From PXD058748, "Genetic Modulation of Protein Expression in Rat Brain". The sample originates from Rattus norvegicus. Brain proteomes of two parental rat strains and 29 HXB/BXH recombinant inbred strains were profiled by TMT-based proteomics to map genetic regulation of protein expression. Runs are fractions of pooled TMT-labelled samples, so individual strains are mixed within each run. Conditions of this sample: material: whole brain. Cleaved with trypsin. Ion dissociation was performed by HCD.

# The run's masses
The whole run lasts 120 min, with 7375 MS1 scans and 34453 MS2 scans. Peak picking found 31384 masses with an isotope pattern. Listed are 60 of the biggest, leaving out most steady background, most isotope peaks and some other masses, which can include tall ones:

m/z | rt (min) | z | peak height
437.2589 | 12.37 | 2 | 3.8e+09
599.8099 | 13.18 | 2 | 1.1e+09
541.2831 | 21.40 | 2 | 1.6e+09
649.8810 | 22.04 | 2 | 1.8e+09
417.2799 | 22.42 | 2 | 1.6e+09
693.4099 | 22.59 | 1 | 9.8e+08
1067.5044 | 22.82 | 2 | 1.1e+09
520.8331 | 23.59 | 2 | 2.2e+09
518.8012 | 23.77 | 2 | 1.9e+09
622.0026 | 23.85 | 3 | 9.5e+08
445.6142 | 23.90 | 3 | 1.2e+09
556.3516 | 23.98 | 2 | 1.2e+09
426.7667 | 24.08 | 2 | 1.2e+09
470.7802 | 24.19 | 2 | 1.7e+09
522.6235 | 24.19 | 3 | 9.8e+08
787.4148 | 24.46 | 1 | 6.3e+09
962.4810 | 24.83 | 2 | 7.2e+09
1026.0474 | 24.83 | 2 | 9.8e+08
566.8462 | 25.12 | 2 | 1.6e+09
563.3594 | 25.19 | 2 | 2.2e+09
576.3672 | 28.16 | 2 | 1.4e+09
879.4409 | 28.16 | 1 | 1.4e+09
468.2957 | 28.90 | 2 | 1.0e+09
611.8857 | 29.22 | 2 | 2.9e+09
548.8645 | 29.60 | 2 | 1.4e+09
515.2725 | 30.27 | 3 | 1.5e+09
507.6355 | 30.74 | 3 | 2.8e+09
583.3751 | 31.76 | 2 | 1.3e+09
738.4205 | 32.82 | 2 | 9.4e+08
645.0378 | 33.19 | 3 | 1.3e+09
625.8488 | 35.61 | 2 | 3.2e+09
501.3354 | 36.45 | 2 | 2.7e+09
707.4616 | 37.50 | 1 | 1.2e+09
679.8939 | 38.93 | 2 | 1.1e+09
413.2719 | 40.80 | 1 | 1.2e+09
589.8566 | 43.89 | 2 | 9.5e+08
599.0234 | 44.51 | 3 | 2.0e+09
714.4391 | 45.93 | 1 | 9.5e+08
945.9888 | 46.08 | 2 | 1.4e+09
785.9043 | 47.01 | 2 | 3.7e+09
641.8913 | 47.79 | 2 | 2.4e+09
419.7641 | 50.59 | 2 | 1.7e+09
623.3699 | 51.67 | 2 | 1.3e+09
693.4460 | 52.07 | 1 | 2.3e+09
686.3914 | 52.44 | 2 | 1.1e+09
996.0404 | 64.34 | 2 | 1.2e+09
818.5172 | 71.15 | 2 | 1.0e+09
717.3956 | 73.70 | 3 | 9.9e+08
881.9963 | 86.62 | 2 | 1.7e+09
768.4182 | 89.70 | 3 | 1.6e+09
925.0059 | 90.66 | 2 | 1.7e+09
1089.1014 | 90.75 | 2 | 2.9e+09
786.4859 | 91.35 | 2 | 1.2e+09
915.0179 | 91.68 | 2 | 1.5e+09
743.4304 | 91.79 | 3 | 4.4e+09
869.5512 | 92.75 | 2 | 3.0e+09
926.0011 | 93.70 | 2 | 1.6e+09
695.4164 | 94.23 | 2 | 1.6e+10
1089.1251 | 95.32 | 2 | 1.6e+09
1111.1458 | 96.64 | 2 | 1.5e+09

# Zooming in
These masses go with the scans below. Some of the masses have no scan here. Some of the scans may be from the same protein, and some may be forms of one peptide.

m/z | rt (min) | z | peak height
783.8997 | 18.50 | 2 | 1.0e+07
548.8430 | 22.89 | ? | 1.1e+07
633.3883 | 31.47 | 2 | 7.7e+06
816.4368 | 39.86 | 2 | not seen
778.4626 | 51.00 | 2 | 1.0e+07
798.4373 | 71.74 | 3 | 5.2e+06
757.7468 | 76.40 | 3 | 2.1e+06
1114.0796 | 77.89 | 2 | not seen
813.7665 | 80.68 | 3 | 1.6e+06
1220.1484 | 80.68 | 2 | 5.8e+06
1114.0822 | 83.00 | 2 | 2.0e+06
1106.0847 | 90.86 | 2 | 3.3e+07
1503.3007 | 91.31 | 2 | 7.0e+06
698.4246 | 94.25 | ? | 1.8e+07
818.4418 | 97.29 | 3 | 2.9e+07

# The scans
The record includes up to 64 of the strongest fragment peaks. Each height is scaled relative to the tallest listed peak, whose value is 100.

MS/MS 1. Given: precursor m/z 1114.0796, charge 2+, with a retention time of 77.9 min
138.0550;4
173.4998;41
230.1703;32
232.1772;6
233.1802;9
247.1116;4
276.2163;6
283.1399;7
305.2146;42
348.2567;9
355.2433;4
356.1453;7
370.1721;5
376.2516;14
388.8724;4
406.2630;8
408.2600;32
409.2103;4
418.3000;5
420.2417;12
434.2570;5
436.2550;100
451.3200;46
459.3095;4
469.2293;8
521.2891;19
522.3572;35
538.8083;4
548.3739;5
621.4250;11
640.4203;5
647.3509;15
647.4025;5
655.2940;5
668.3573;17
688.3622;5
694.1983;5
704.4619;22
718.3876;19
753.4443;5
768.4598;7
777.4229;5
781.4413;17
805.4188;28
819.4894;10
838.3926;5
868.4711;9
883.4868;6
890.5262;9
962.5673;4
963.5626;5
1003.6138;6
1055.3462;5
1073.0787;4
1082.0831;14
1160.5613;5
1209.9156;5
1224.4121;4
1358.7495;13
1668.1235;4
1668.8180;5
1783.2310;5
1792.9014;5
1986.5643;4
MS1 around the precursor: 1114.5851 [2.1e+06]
First choice: [TMTpro]-MPNASPEELADM[Oxidation]VAK[TMTpro] - secure, 99%
Source protein: Vitamin D-binding protein (Gc, P04276)
Fragment matches: y1 (451.3200) | y2 (522.3572) | y3 (621.4250) | y4 (768.4598) | y5 (883.4868) | b1 (436.2550) | b3 (647.3509) | b4 (718.3876) | b5 (805.4188) | b8 (1160.5613) | y4-CH4SO (704.4619) | y5-CH4SO (819.4894) | y6-CH4SO (890.5262) | y7-CH4SO (1003.6138) | y10-CH4SO (1358.7495) | a1 (408.2600) | a5 (777.4229) | precursor-CH4SO²⁺ (1082.0831) | internal PNA (283.1399) | internal PEE (356.1453) | internal PNAS (370.1721) | internal PEEL (469.2293) | internal PEELAD (655.2940) | cleaved tag (305.2146)

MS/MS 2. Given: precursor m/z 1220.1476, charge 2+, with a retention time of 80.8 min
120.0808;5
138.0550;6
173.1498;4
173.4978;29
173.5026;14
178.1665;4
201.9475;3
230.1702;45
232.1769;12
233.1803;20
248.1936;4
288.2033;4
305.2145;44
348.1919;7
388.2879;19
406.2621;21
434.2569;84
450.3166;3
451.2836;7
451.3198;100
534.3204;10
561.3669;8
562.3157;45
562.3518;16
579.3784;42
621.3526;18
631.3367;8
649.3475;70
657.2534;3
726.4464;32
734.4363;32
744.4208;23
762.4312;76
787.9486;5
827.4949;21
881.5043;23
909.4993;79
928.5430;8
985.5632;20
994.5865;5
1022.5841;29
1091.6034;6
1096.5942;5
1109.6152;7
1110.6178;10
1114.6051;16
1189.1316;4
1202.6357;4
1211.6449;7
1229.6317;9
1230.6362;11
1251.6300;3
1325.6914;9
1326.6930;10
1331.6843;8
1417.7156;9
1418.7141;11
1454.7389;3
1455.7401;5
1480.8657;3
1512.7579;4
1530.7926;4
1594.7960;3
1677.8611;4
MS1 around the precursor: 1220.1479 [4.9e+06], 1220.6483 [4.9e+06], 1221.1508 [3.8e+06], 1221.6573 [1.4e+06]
First choice: [TMTpro]-EQSLFLSTDEGTTFQK[TMTpro] - secure, 99%
Source protein: Sortilin-related VPS10 domain containing receptor 2 (Sorcs2, D3ZW09)
Fragment matches: y1 (451.3198) | y2 (579.3784) | y3 (726.4464) | y4 (827.4949) | y5 (928.5430) | y6 (985.5632) | y7 (1114.6051) | y8 (1229.6317) | y10 (1417.7156) | y11 (1530.7926) | y12 (1677.8611) | b1 (434.2569) | b2 (562.3157) | b3 (649.3475) | b4 (762.4312) | b5 (909.4993) | b6 (1022.5841) | b7 (1109.6152) | b9 (1325.6914) | b10 (1454.7389) | y2-H2O (561.3669) | y2-NH3 (562.3518) | y7-H2O (1096.5942) | b3-H2O (631.3367) | b4-H2O (744.4208) | b7-H2O (1091.6034) | b12-H2O (1594.7960) | a1 (406.2621) | a2 (534.3204) | a3 (621.3526) | a4 (734.4363) | a5 (881.5043) | a6 (994.5865) | precursor-NH3²⁺ (1211.6449) | internal SLF (348.1919) | F immonium (120.0808) | cleaved tag (305.2145) | b7 isotope (1110.6178) | y8 isotope (1230.6362) | b9 isotope (1326.6930) | y10 isotope (1418.7141) | b10 isotope (1455.7401)

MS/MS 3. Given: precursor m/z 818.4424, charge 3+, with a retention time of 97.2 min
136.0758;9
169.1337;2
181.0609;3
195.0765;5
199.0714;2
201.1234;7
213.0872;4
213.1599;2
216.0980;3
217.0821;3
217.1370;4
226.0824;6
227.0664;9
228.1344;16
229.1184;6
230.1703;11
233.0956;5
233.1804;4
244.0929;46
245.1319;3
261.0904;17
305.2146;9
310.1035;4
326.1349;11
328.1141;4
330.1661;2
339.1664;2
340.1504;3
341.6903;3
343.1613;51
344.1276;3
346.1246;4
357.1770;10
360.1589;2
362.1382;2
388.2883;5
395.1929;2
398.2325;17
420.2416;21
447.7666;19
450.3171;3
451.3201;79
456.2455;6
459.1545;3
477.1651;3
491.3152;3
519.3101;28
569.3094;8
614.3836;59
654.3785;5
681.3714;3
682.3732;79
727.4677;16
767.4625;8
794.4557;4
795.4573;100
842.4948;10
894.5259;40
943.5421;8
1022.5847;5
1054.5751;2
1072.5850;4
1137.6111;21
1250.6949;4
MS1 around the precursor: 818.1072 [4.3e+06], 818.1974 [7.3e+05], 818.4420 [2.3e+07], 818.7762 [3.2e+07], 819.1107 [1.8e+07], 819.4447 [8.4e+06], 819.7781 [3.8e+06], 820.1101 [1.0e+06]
First choice: [TMTpro]-DVYIVQDLMETDLYK[TMTpro] - secure, 99%
Source protein: Mitogen-activated protein kinase 1 (Mapk1, P63086) (or a close relative)
Fragment matches: y1 (451.3201) | y2 (614.3836) | y3 (727.4677) | y4 (842.4948) | y5 (943.5421) | y6 (1072.5850) | b1 (420.2416) | b2 (519.3101) | b3 (682.3732) | b4 (795.4573) | b5 (894.5259) | b6 (1022.5847) | b7 (1137.6111) | b8 (1250.6949) | y6-H2O (1054.5751) | a2 (491.3152) | a3 (654.3785) | a4 (767.4625) | internal TD-H2O (199.0714) | internal DL-CO (201.1234) | internal IV (213.1599) | internal QD-CO (216.0980) | internal TD (217.0821) | internal LM-CO (217.1370) | internal VQ (228.1344) | internal DL (229.1184) | internal ME-CO (233.0956) | internal QD (244.0929) | internal LM (245.1319) | internal ME (261.0904) | internal ETD-H2O (328.1141) | internal TDL (330.1661) | internal VQD (343.1613) | internal MET-H2O (344.1276) | internal ETD (346.1246) | internal QDL (357.1770) | internal DLM (360.1589) | internal MET (362.1382) | internal IVQD (456.2455) | internal METD (477.1651) | Y immonium (136.0758) | cleaved tag (305.2146)

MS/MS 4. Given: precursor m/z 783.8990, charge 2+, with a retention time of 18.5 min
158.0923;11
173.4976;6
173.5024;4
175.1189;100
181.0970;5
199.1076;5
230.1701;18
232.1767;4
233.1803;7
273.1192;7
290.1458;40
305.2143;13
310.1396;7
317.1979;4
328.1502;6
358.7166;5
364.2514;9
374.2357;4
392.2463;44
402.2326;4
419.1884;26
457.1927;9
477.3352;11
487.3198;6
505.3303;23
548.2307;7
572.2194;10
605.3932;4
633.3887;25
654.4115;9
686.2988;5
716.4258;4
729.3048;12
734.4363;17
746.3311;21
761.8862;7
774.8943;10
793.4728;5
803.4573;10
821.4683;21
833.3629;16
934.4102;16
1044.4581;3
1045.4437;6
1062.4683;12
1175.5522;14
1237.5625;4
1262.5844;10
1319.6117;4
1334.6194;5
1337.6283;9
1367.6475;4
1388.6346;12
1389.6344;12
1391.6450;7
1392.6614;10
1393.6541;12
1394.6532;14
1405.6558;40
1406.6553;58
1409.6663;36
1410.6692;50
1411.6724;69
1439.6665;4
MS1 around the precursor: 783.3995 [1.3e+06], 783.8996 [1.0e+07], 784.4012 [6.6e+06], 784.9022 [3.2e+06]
First choice: [TMTpro]-SIQTSPTEEDR - secure, 99%
Source protein: Formin 2 (Fmn2, A0A8I6AUE2)
Fragment matches: y1 (175.1189) | y2 (290.1458) | y3 (419.1884) | y4 (548.2307) | y6 (746.3311) | y7 (833.3629) | y8 (934.4102) | y9 (1062.4683) | y10 (1175.5522) | b1 (392.2463) | b2 (505.3303) | b3 (633.3887) | b4 (734.4363) | b5 (821.4683) | y1-NH3 (158.0923) | y2-NH3 (273.1192) | y6-NH3 (729.3048) | y9-H2O (1044.4581) | y9-NH3 (1045.4437) | b2-H2O (487.3198) | b4-H2O (716.4258) | b5-H2O (803.4573) | a1 (364.2514) | a2 (477.3352) | a3 (605.3932) | a5 (793.4728) | precursor-H2O²⁺ (774.8943) | internal PT-H2O (181.0970) | internal PT (199.1076) | internal PTE-H2O (310.1396) | internal PTE (328.1502) | internal PTEE (457.1927) | internal PTEED (572.2194) | cleaved tag (305.2143)

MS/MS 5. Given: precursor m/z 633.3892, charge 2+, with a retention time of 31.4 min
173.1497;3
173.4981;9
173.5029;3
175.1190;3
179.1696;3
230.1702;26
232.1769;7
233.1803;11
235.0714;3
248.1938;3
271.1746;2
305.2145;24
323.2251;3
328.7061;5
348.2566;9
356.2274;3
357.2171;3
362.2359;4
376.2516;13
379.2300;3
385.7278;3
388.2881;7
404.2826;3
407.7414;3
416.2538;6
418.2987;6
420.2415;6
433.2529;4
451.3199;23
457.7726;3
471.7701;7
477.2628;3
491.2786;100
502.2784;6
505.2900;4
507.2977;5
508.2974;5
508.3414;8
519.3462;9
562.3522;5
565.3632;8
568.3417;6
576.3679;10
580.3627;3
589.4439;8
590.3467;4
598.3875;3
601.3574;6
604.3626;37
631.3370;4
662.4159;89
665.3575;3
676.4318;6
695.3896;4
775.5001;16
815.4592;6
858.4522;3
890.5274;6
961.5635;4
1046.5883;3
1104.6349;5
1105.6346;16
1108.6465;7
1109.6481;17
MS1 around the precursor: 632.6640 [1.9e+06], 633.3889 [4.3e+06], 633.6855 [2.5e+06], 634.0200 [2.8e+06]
First choice: [TMTpro]-ADIPGGK[TMTpro] - secure, 99%
Source protein: Serpin family F member 2 (Serpinf2, A0A8I6AQI7)
Fragment matches: y1 (451.3199) | y2 (508.3414) | y3 (565.3632) | y4 (662.4159) | y5 (775.5001) | y6 (890.5274) | b1 (376.2516) | b2 (491.2786) | b3 (604.3626) | b6 (815.4592) | a1 (348.2566) | a3 (576.3679) | cleaved tag (305.2145)

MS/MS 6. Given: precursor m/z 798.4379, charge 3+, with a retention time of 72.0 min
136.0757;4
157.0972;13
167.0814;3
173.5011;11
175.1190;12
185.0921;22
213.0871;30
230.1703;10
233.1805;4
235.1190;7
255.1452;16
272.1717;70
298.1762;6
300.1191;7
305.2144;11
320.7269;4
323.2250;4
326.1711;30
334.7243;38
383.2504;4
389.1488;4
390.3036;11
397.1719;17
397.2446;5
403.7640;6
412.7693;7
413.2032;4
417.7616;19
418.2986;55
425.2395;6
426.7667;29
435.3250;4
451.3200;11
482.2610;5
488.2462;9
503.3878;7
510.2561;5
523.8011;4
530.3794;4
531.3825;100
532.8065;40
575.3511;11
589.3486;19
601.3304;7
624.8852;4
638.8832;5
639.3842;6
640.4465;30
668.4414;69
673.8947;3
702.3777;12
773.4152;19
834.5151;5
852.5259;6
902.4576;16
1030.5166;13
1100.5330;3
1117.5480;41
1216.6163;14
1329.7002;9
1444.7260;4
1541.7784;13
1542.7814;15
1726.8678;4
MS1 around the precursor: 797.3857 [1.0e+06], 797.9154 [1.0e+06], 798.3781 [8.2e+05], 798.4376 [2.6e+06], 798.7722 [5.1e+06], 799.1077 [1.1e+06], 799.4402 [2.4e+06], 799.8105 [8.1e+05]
First choice: [TMTpro]-LLHPSPDLVSQEATLSEPR - secure, 99%
Source protein: C-Maf-inducing protein (Cmip, A0A0G2JYB9)
Fragment matches: y1 (175.1190) | y2 (272.1717) | y4 (488.2462) | y5 (601.3304) | y6 (702.3777) | y7 (773.4152) | y8 (902.4576) | y9 (1030.5166) | y10 (1117.5480) | y11 (1216.6163) | y12 (1329.7002) | y13 (1444.7260) | y14 (1541.7784) | b1 (418.2986) | b2 (531.3825) | b3 (668.4414) | b3²⁺ (334.7243) | b4²⁺ (383.2504) | b5 (852.5259) | b5²⁺ (426.7667) | b7²⁺ (532.8065) | b8²⁺ (589.3486) | b9²⁺ (638.8832) | y2-NH3 (255.1452) | b5-H2O (834.5151) | b5-H2O²⁺ (417.7616) | b7-H2O²⁺ (523.8011) | a1 (390.3036) | a2 (503.3878) | a3 (640.4465) | internal PS-CO (157.0972) | internal PS-H2O (167.0814) | internal PS (185.0921) | internal PD (213.0871) | internal HP (235.1190) | internal SPD (300.1191) | internal PDL (326.1711) | internal PSPD (397.1719) | internal SPDL (413.2032) | internal PDLV (425.2395) | internal PSPDL (510.2561) | cleaved tag (305.2144) | b9²⁺ isotope (639.3842) | y14 isotope (1542.7814)

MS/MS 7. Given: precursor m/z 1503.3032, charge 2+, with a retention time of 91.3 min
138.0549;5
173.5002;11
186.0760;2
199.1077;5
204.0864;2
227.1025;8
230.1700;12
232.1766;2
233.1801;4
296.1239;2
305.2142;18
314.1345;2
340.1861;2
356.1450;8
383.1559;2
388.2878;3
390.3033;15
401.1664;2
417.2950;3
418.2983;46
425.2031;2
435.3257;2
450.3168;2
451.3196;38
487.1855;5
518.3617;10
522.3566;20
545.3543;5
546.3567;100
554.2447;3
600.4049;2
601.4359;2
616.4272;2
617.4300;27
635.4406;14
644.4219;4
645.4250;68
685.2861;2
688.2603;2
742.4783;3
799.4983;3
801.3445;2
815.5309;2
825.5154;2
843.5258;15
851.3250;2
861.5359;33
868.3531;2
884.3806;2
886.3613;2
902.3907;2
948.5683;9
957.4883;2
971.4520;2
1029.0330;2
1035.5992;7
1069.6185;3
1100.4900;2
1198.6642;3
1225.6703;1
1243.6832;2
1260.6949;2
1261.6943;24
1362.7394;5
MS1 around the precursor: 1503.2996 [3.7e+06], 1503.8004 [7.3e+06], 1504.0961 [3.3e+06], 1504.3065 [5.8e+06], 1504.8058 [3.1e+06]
First choice: [TMTpro]-LQVPTPEEMSNLTPESSPELAK[TMTpro] - secure, 99%
Source protein: BR serine/threonine kinase 2 (Brsk2, A0A8I6ABA6)
Fragment matches: y1 (451.3196) | y2 (522.3566) | y3 (635.4406) | y5 (861.5359) | y6 (948.5683) | y7 (1035.5992) | y9 (1261.6943) | y10 (1362.7394) | b1 (418.2983) | b2 (546.3567) | b3 (645.4250) | b4 (742.4783) | b5 (843.5258) | b7 (1069.6185) | b8 (1198.6642) | y9-H2O (1243.6832) | b5-H2O (825.5154) | a1 (390.3033) | a2 (518.3617) | a3 (617.4300) | a5 (815.5309) | internal PT (199.1077) | internal PE (227.1025) | internal PES-H2O (296.1239) | internal PES (314.1345) | internal PEL (340.1861) | internal PEE (356.1450) | internal PESS (401.1664) | internal PTPE (425.2031) | internal PEEM (487.1855) | internal PTPEE (554.2447) | internal PTPEEM (685.2861) | internal PEEMSN (688.2603) | cleaved tag (305.2142)

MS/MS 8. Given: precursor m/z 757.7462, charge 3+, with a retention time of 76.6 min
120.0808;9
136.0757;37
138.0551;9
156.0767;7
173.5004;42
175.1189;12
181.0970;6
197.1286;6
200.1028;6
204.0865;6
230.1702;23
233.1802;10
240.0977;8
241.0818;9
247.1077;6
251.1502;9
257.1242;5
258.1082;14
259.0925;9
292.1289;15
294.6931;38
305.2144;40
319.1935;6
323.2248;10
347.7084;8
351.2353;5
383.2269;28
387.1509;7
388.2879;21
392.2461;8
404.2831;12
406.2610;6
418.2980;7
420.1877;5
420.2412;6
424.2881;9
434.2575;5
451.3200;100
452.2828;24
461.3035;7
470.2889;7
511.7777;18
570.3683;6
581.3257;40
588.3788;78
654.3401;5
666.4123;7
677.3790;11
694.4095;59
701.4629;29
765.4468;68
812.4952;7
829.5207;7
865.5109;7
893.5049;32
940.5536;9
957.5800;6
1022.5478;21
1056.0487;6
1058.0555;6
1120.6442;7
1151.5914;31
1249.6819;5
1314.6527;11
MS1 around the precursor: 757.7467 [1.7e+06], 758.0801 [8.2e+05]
First choice: [TMTpro]-FELAQEEYQQLHK[TMTpro] - secure, 99%
Source protein: WWC family member 3 (Wwc3, M0R8P6)
Fragment matches: y1 (451.3200) | y2 (588.3788) | y2²⁺ (294.6931) | y3 (701.4629) | y3²⁺ (351.2353) | y4 (829.5207) | y5 (957.5800) | y6 (1120.6442) | y7 (1249.6819) | b1 (452.2828) | b2 (581.3257) | b3 (694.4095) | b4 (765.4468) | b5 (893.5049) | b6 (1022.5478) | b7 (1151.5914) | b8 (1314.6527) | y2-H2O (570.3683) | y4-NH3 (812.4952) | y5-NH3 (940.5536) | a1 (424.2881) | a3 (666.4123) | a5 (865.5109) | internal AQ (200.1028) | internal QE-H2O (240.0977) | internal EE-H2O (241.0818) | internal LH (251.1502) | internal QQ (257.1242) | internal QE (258.1082) | internal EE (259.0925) | internal YQ (292.1289) | internal QEE (387.1509) | internal YQQ (420.1877) | F immonium (120.0808) | Y immonium (136.0757) | cleaved tag (305.2144)

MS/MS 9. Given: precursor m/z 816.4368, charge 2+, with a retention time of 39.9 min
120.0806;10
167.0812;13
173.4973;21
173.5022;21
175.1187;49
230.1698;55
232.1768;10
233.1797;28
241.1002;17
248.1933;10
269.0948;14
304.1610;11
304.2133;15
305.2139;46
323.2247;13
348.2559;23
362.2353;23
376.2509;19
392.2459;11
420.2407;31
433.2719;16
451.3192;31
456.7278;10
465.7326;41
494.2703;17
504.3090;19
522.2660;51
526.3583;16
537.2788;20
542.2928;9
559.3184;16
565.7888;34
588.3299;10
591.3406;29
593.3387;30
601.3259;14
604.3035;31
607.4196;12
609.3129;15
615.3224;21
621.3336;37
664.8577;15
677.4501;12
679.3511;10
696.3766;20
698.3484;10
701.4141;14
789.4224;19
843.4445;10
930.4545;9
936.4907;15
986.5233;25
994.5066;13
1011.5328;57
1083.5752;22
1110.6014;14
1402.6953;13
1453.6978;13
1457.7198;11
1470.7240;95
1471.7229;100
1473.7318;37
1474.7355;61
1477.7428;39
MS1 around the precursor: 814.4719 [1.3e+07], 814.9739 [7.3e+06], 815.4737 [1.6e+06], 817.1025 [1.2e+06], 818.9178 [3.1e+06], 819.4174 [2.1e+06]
First choice: [TMTpro]-GC[Carbamidomethyl]VPAFHGVVER - secure, 99%
Source protein: Inositol-trisphosphate 3-kinase A (Itpka, P17105)
Fragment matches: y1 (175.1187) | y2 (304.1610) | y5 (559.3184) | y6 (696.3766) | y7 (843.4445) | y9 (1011.5328) | y10 (1110.6014) | b1 (362.2353) | b2 (522.2660) | b3 (621.3336) | b5 (789.4224) | b6 (936.4907) | b7²⁺ (537.2788) | b8²⁺ (565.7888) | b9²⁺ (615.3224) | b10²⁺ (664.8577) | y5-NH3 (542.2928) | y6-NH3 (679.3511) | y9-NH3 (994.5066) | a2 (494.2703) | a3 (593.3387) | internal PAFHGV (609.3129) | F immonium (120.0806) | cleaved tag (305.2139)

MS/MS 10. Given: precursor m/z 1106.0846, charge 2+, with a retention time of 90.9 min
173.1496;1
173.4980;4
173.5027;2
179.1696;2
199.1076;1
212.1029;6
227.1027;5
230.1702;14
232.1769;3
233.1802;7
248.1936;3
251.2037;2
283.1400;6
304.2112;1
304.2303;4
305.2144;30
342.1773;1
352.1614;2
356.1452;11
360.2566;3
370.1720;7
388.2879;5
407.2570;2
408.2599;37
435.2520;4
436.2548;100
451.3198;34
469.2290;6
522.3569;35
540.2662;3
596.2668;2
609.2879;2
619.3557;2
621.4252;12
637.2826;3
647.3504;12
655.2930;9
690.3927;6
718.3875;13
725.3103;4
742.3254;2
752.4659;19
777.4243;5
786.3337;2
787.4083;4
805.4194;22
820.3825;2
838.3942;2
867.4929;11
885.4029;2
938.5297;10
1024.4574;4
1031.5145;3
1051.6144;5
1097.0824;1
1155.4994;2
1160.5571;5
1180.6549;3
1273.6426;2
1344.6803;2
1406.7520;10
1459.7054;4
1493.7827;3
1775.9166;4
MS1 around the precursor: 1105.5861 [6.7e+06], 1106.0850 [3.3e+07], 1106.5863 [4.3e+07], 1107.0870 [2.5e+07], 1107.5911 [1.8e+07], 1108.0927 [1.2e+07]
Against scan 1, the neutral mass is about 15.99 Da lighter. Shared peaks include that scan's b1, b3, b4, b5, b8, y1, y2 and y3. Moved by the same mass: that scan's y4 to 752.4659, y5 to 867.4929.
First choice: [TMTpro]-MPNASPEELADMVAK[TMTpro] - secure, 99%
Source protein: Vitamin D-binding protein (Gc, P04276)
Fragment matches: y1 (451.3198) | y2 (522.3569) | y3 (621.4252) | y4 (752.4659) | y5 (867.4929) | y6 (938.5297) | y7 (1051.6144) | y8 (1180.6549) | y10 (1406.7520) | y11 (1493.7827) | y14 (1775.9166) | b1 (436.2548) | b3 (647.3504) | b4 (718.3875) | b5 (805.4194) | b7 (1031.5145) | b8 (1160.5571) | b9 (1273.6426) | b10 (1344.6803) | b11 (1459.7054) | b5-H2O (787.4083) | a1 (408.2599) | a3 (619.3557) | a4 (690.3927) | a5 (777.4243) | precursor-H2O²⁺ (1097.0824) | internal PE-CO (199.1076) | internal PN (212.1029) | internal PE (227.1027) | internal PNA (283.1400) | internal PEE (356.1452) | internal PNAS (370.1720) | internal PEEL (469.2290) | internal PEELA (540.2662) | internal PNASPE (596.2668) | internal PEELAD (655.2930) | cleaved tag (305.2144)

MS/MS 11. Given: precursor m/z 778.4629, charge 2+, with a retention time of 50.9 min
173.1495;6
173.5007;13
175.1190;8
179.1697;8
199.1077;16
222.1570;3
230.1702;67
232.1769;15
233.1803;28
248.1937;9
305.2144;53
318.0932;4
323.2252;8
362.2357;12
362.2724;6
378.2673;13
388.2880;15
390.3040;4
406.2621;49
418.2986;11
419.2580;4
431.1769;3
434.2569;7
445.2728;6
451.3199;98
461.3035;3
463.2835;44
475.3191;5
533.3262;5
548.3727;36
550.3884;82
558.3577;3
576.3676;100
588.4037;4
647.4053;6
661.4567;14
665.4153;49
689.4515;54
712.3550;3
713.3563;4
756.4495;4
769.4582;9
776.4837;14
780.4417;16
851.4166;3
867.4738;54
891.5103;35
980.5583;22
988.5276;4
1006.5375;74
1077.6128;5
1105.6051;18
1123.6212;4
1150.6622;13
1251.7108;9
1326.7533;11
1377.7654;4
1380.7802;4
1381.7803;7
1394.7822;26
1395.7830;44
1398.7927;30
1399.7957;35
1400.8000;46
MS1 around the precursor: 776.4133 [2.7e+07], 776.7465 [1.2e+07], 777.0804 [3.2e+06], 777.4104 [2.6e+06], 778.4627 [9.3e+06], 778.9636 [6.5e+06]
First choice: [TMTpro]-TGLISDDVK[TMTpro] - secure, 99%
Source protein: HECT and RLD domain containing E3 ubiquitin protein ligase family member 1 (Herc1, A0A0G2JTT6)
Fragment matches: y1 (451.3199) | y2 (550.3884) | y3 (665.4153) | y4 (780.4417) | y5 (867.4738) | y6 (980.5583) | y8 (1150.6622) | b1 (406.2621) | b2 (463.2835) | b3 (576.3676) | b4 (689.4515) | b5 (776.4837) | b6 (891.5103) | b7 (1006.5375) | b8 (1105.6051) | y3-H2O (647.4053) | b2-H2O (445.2728) | b3-H2O (558.3577) | b7-H2O (988.5276) | a1 (378.2673) | a3 (548.3727) | a4 (661.4567) | a8 (1077.6128) | precursor-H2O²⁺ (769.4582) | internal SDD (318.0932) | internal ISDD (431.1769) | cleaved tag (305.2144)

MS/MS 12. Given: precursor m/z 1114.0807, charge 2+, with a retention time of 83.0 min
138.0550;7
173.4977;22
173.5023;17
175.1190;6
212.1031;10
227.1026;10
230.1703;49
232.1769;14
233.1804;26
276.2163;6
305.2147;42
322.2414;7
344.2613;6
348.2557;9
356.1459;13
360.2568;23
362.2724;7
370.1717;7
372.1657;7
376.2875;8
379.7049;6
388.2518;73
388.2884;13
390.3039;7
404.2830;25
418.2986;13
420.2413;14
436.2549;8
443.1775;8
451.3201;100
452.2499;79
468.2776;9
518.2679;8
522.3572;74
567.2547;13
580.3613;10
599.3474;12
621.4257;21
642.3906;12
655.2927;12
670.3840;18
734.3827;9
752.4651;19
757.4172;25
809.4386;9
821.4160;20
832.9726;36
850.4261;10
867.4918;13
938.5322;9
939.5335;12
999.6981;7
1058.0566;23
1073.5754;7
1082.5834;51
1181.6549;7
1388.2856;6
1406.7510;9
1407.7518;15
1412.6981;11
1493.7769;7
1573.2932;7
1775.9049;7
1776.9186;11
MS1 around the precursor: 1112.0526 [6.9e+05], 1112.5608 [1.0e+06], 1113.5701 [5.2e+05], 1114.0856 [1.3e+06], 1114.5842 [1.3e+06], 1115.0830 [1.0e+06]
The same precursor as scan 1, but 5 min later. A modification may sit on another residue here, which would move the fragments between the two sites. Shared peaks include that scan's y1, y2 and y3.
First choice: [TMTpro]-M[Oxidation]PNASPEELADMVAK[TMTpro] - secure, 99%
Source protein: Vitamin D-binding protein (Gc, P04276)
Fragment matches: y1 (451.3201) | y2 (522.3572) | y3 (621.4257) | y4 (752.4651) | y5 (867.4918) | y6 (938.5322) | y10 (1406.7510) | y11 (1493.7769) | y14 (1775.9049) | b1 (452.2499) | b4 (734.3827) | b5 (821.4160) | b3-CH4SO (599.3474) | b4-CH4SO (670.3840) | b5-CH4SO (757.4172) | internal PEE (356.1459) | internal PNAS (370.1717) | internal SPEE (443.1775) | internal PEELAD (655.2927) | cleaved tag (305.2147) | y14 isotope (1776.9186)

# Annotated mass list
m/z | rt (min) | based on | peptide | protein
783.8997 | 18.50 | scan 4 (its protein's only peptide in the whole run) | [TMTpro]-SIQTSPTEEDR | Fmn2 (rests on one peptide)
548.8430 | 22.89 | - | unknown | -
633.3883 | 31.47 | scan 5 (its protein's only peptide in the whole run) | [TMTpro]-ADIPGGK[TMTpro] | Serpinf2 (rests on one peptide)
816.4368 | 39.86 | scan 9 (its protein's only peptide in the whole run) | [TMTpro]-GC[Carbamidomethyl]VPAFHGVVER | Itpka (rests on one peptide)
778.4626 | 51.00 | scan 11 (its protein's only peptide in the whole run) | [TMTpro]-TGLISDDVK[TMTpro] | Herc1 (rests on one peptide)
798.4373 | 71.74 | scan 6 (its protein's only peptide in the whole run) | [TMTpro]-LLHPSPDLVSQEATLSEPR | Cmip (rests on one peptide)
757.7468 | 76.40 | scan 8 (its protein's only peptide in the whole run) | [TMTpro]-FELAQEEYQQLHK[TMTpro] | Wwc3 (rests on one peptide)
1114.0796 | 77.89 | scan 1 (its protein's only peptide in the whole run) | [TMTpro]-MPNASPEELADM[Oxidation]VAK[TMTpro] | Gc (rests on one peptide)
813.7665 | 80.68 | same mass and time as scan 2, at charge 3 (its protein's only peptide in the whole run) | [TMTpro]-EQSLFLSTDEGTTFQK[TMTpro] | Sorcs2 (rests on one peptide)
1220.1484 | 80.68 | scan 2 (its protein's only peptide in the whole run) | [TMTpro]-EQSLFLSTDEGTTFQK[TMTpro] | Sorcs2 (rests on one peptide)
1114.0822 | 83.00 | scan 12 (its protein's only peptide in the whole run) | [TMTpro]-M[Oxidation]PNASPEELADMVAK[TMTpro] | Gc (rests on one peptide)
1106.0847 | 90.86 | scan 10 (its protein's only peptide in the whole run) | [TMTpro]-MPNASPEELADMVAK[TMTpro] | Gc (rests on one peptide)
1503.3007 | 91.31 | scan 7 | [TMTpro]-LQVPTPEEMSNLTPESSPELAK[TMTpro] | Brsk2
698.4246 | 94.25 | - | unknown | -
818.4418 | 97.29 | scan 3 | [TMTpro]-DVYIVQDLMETDLYK[TMTpro] | Mapk1 (or a close relative)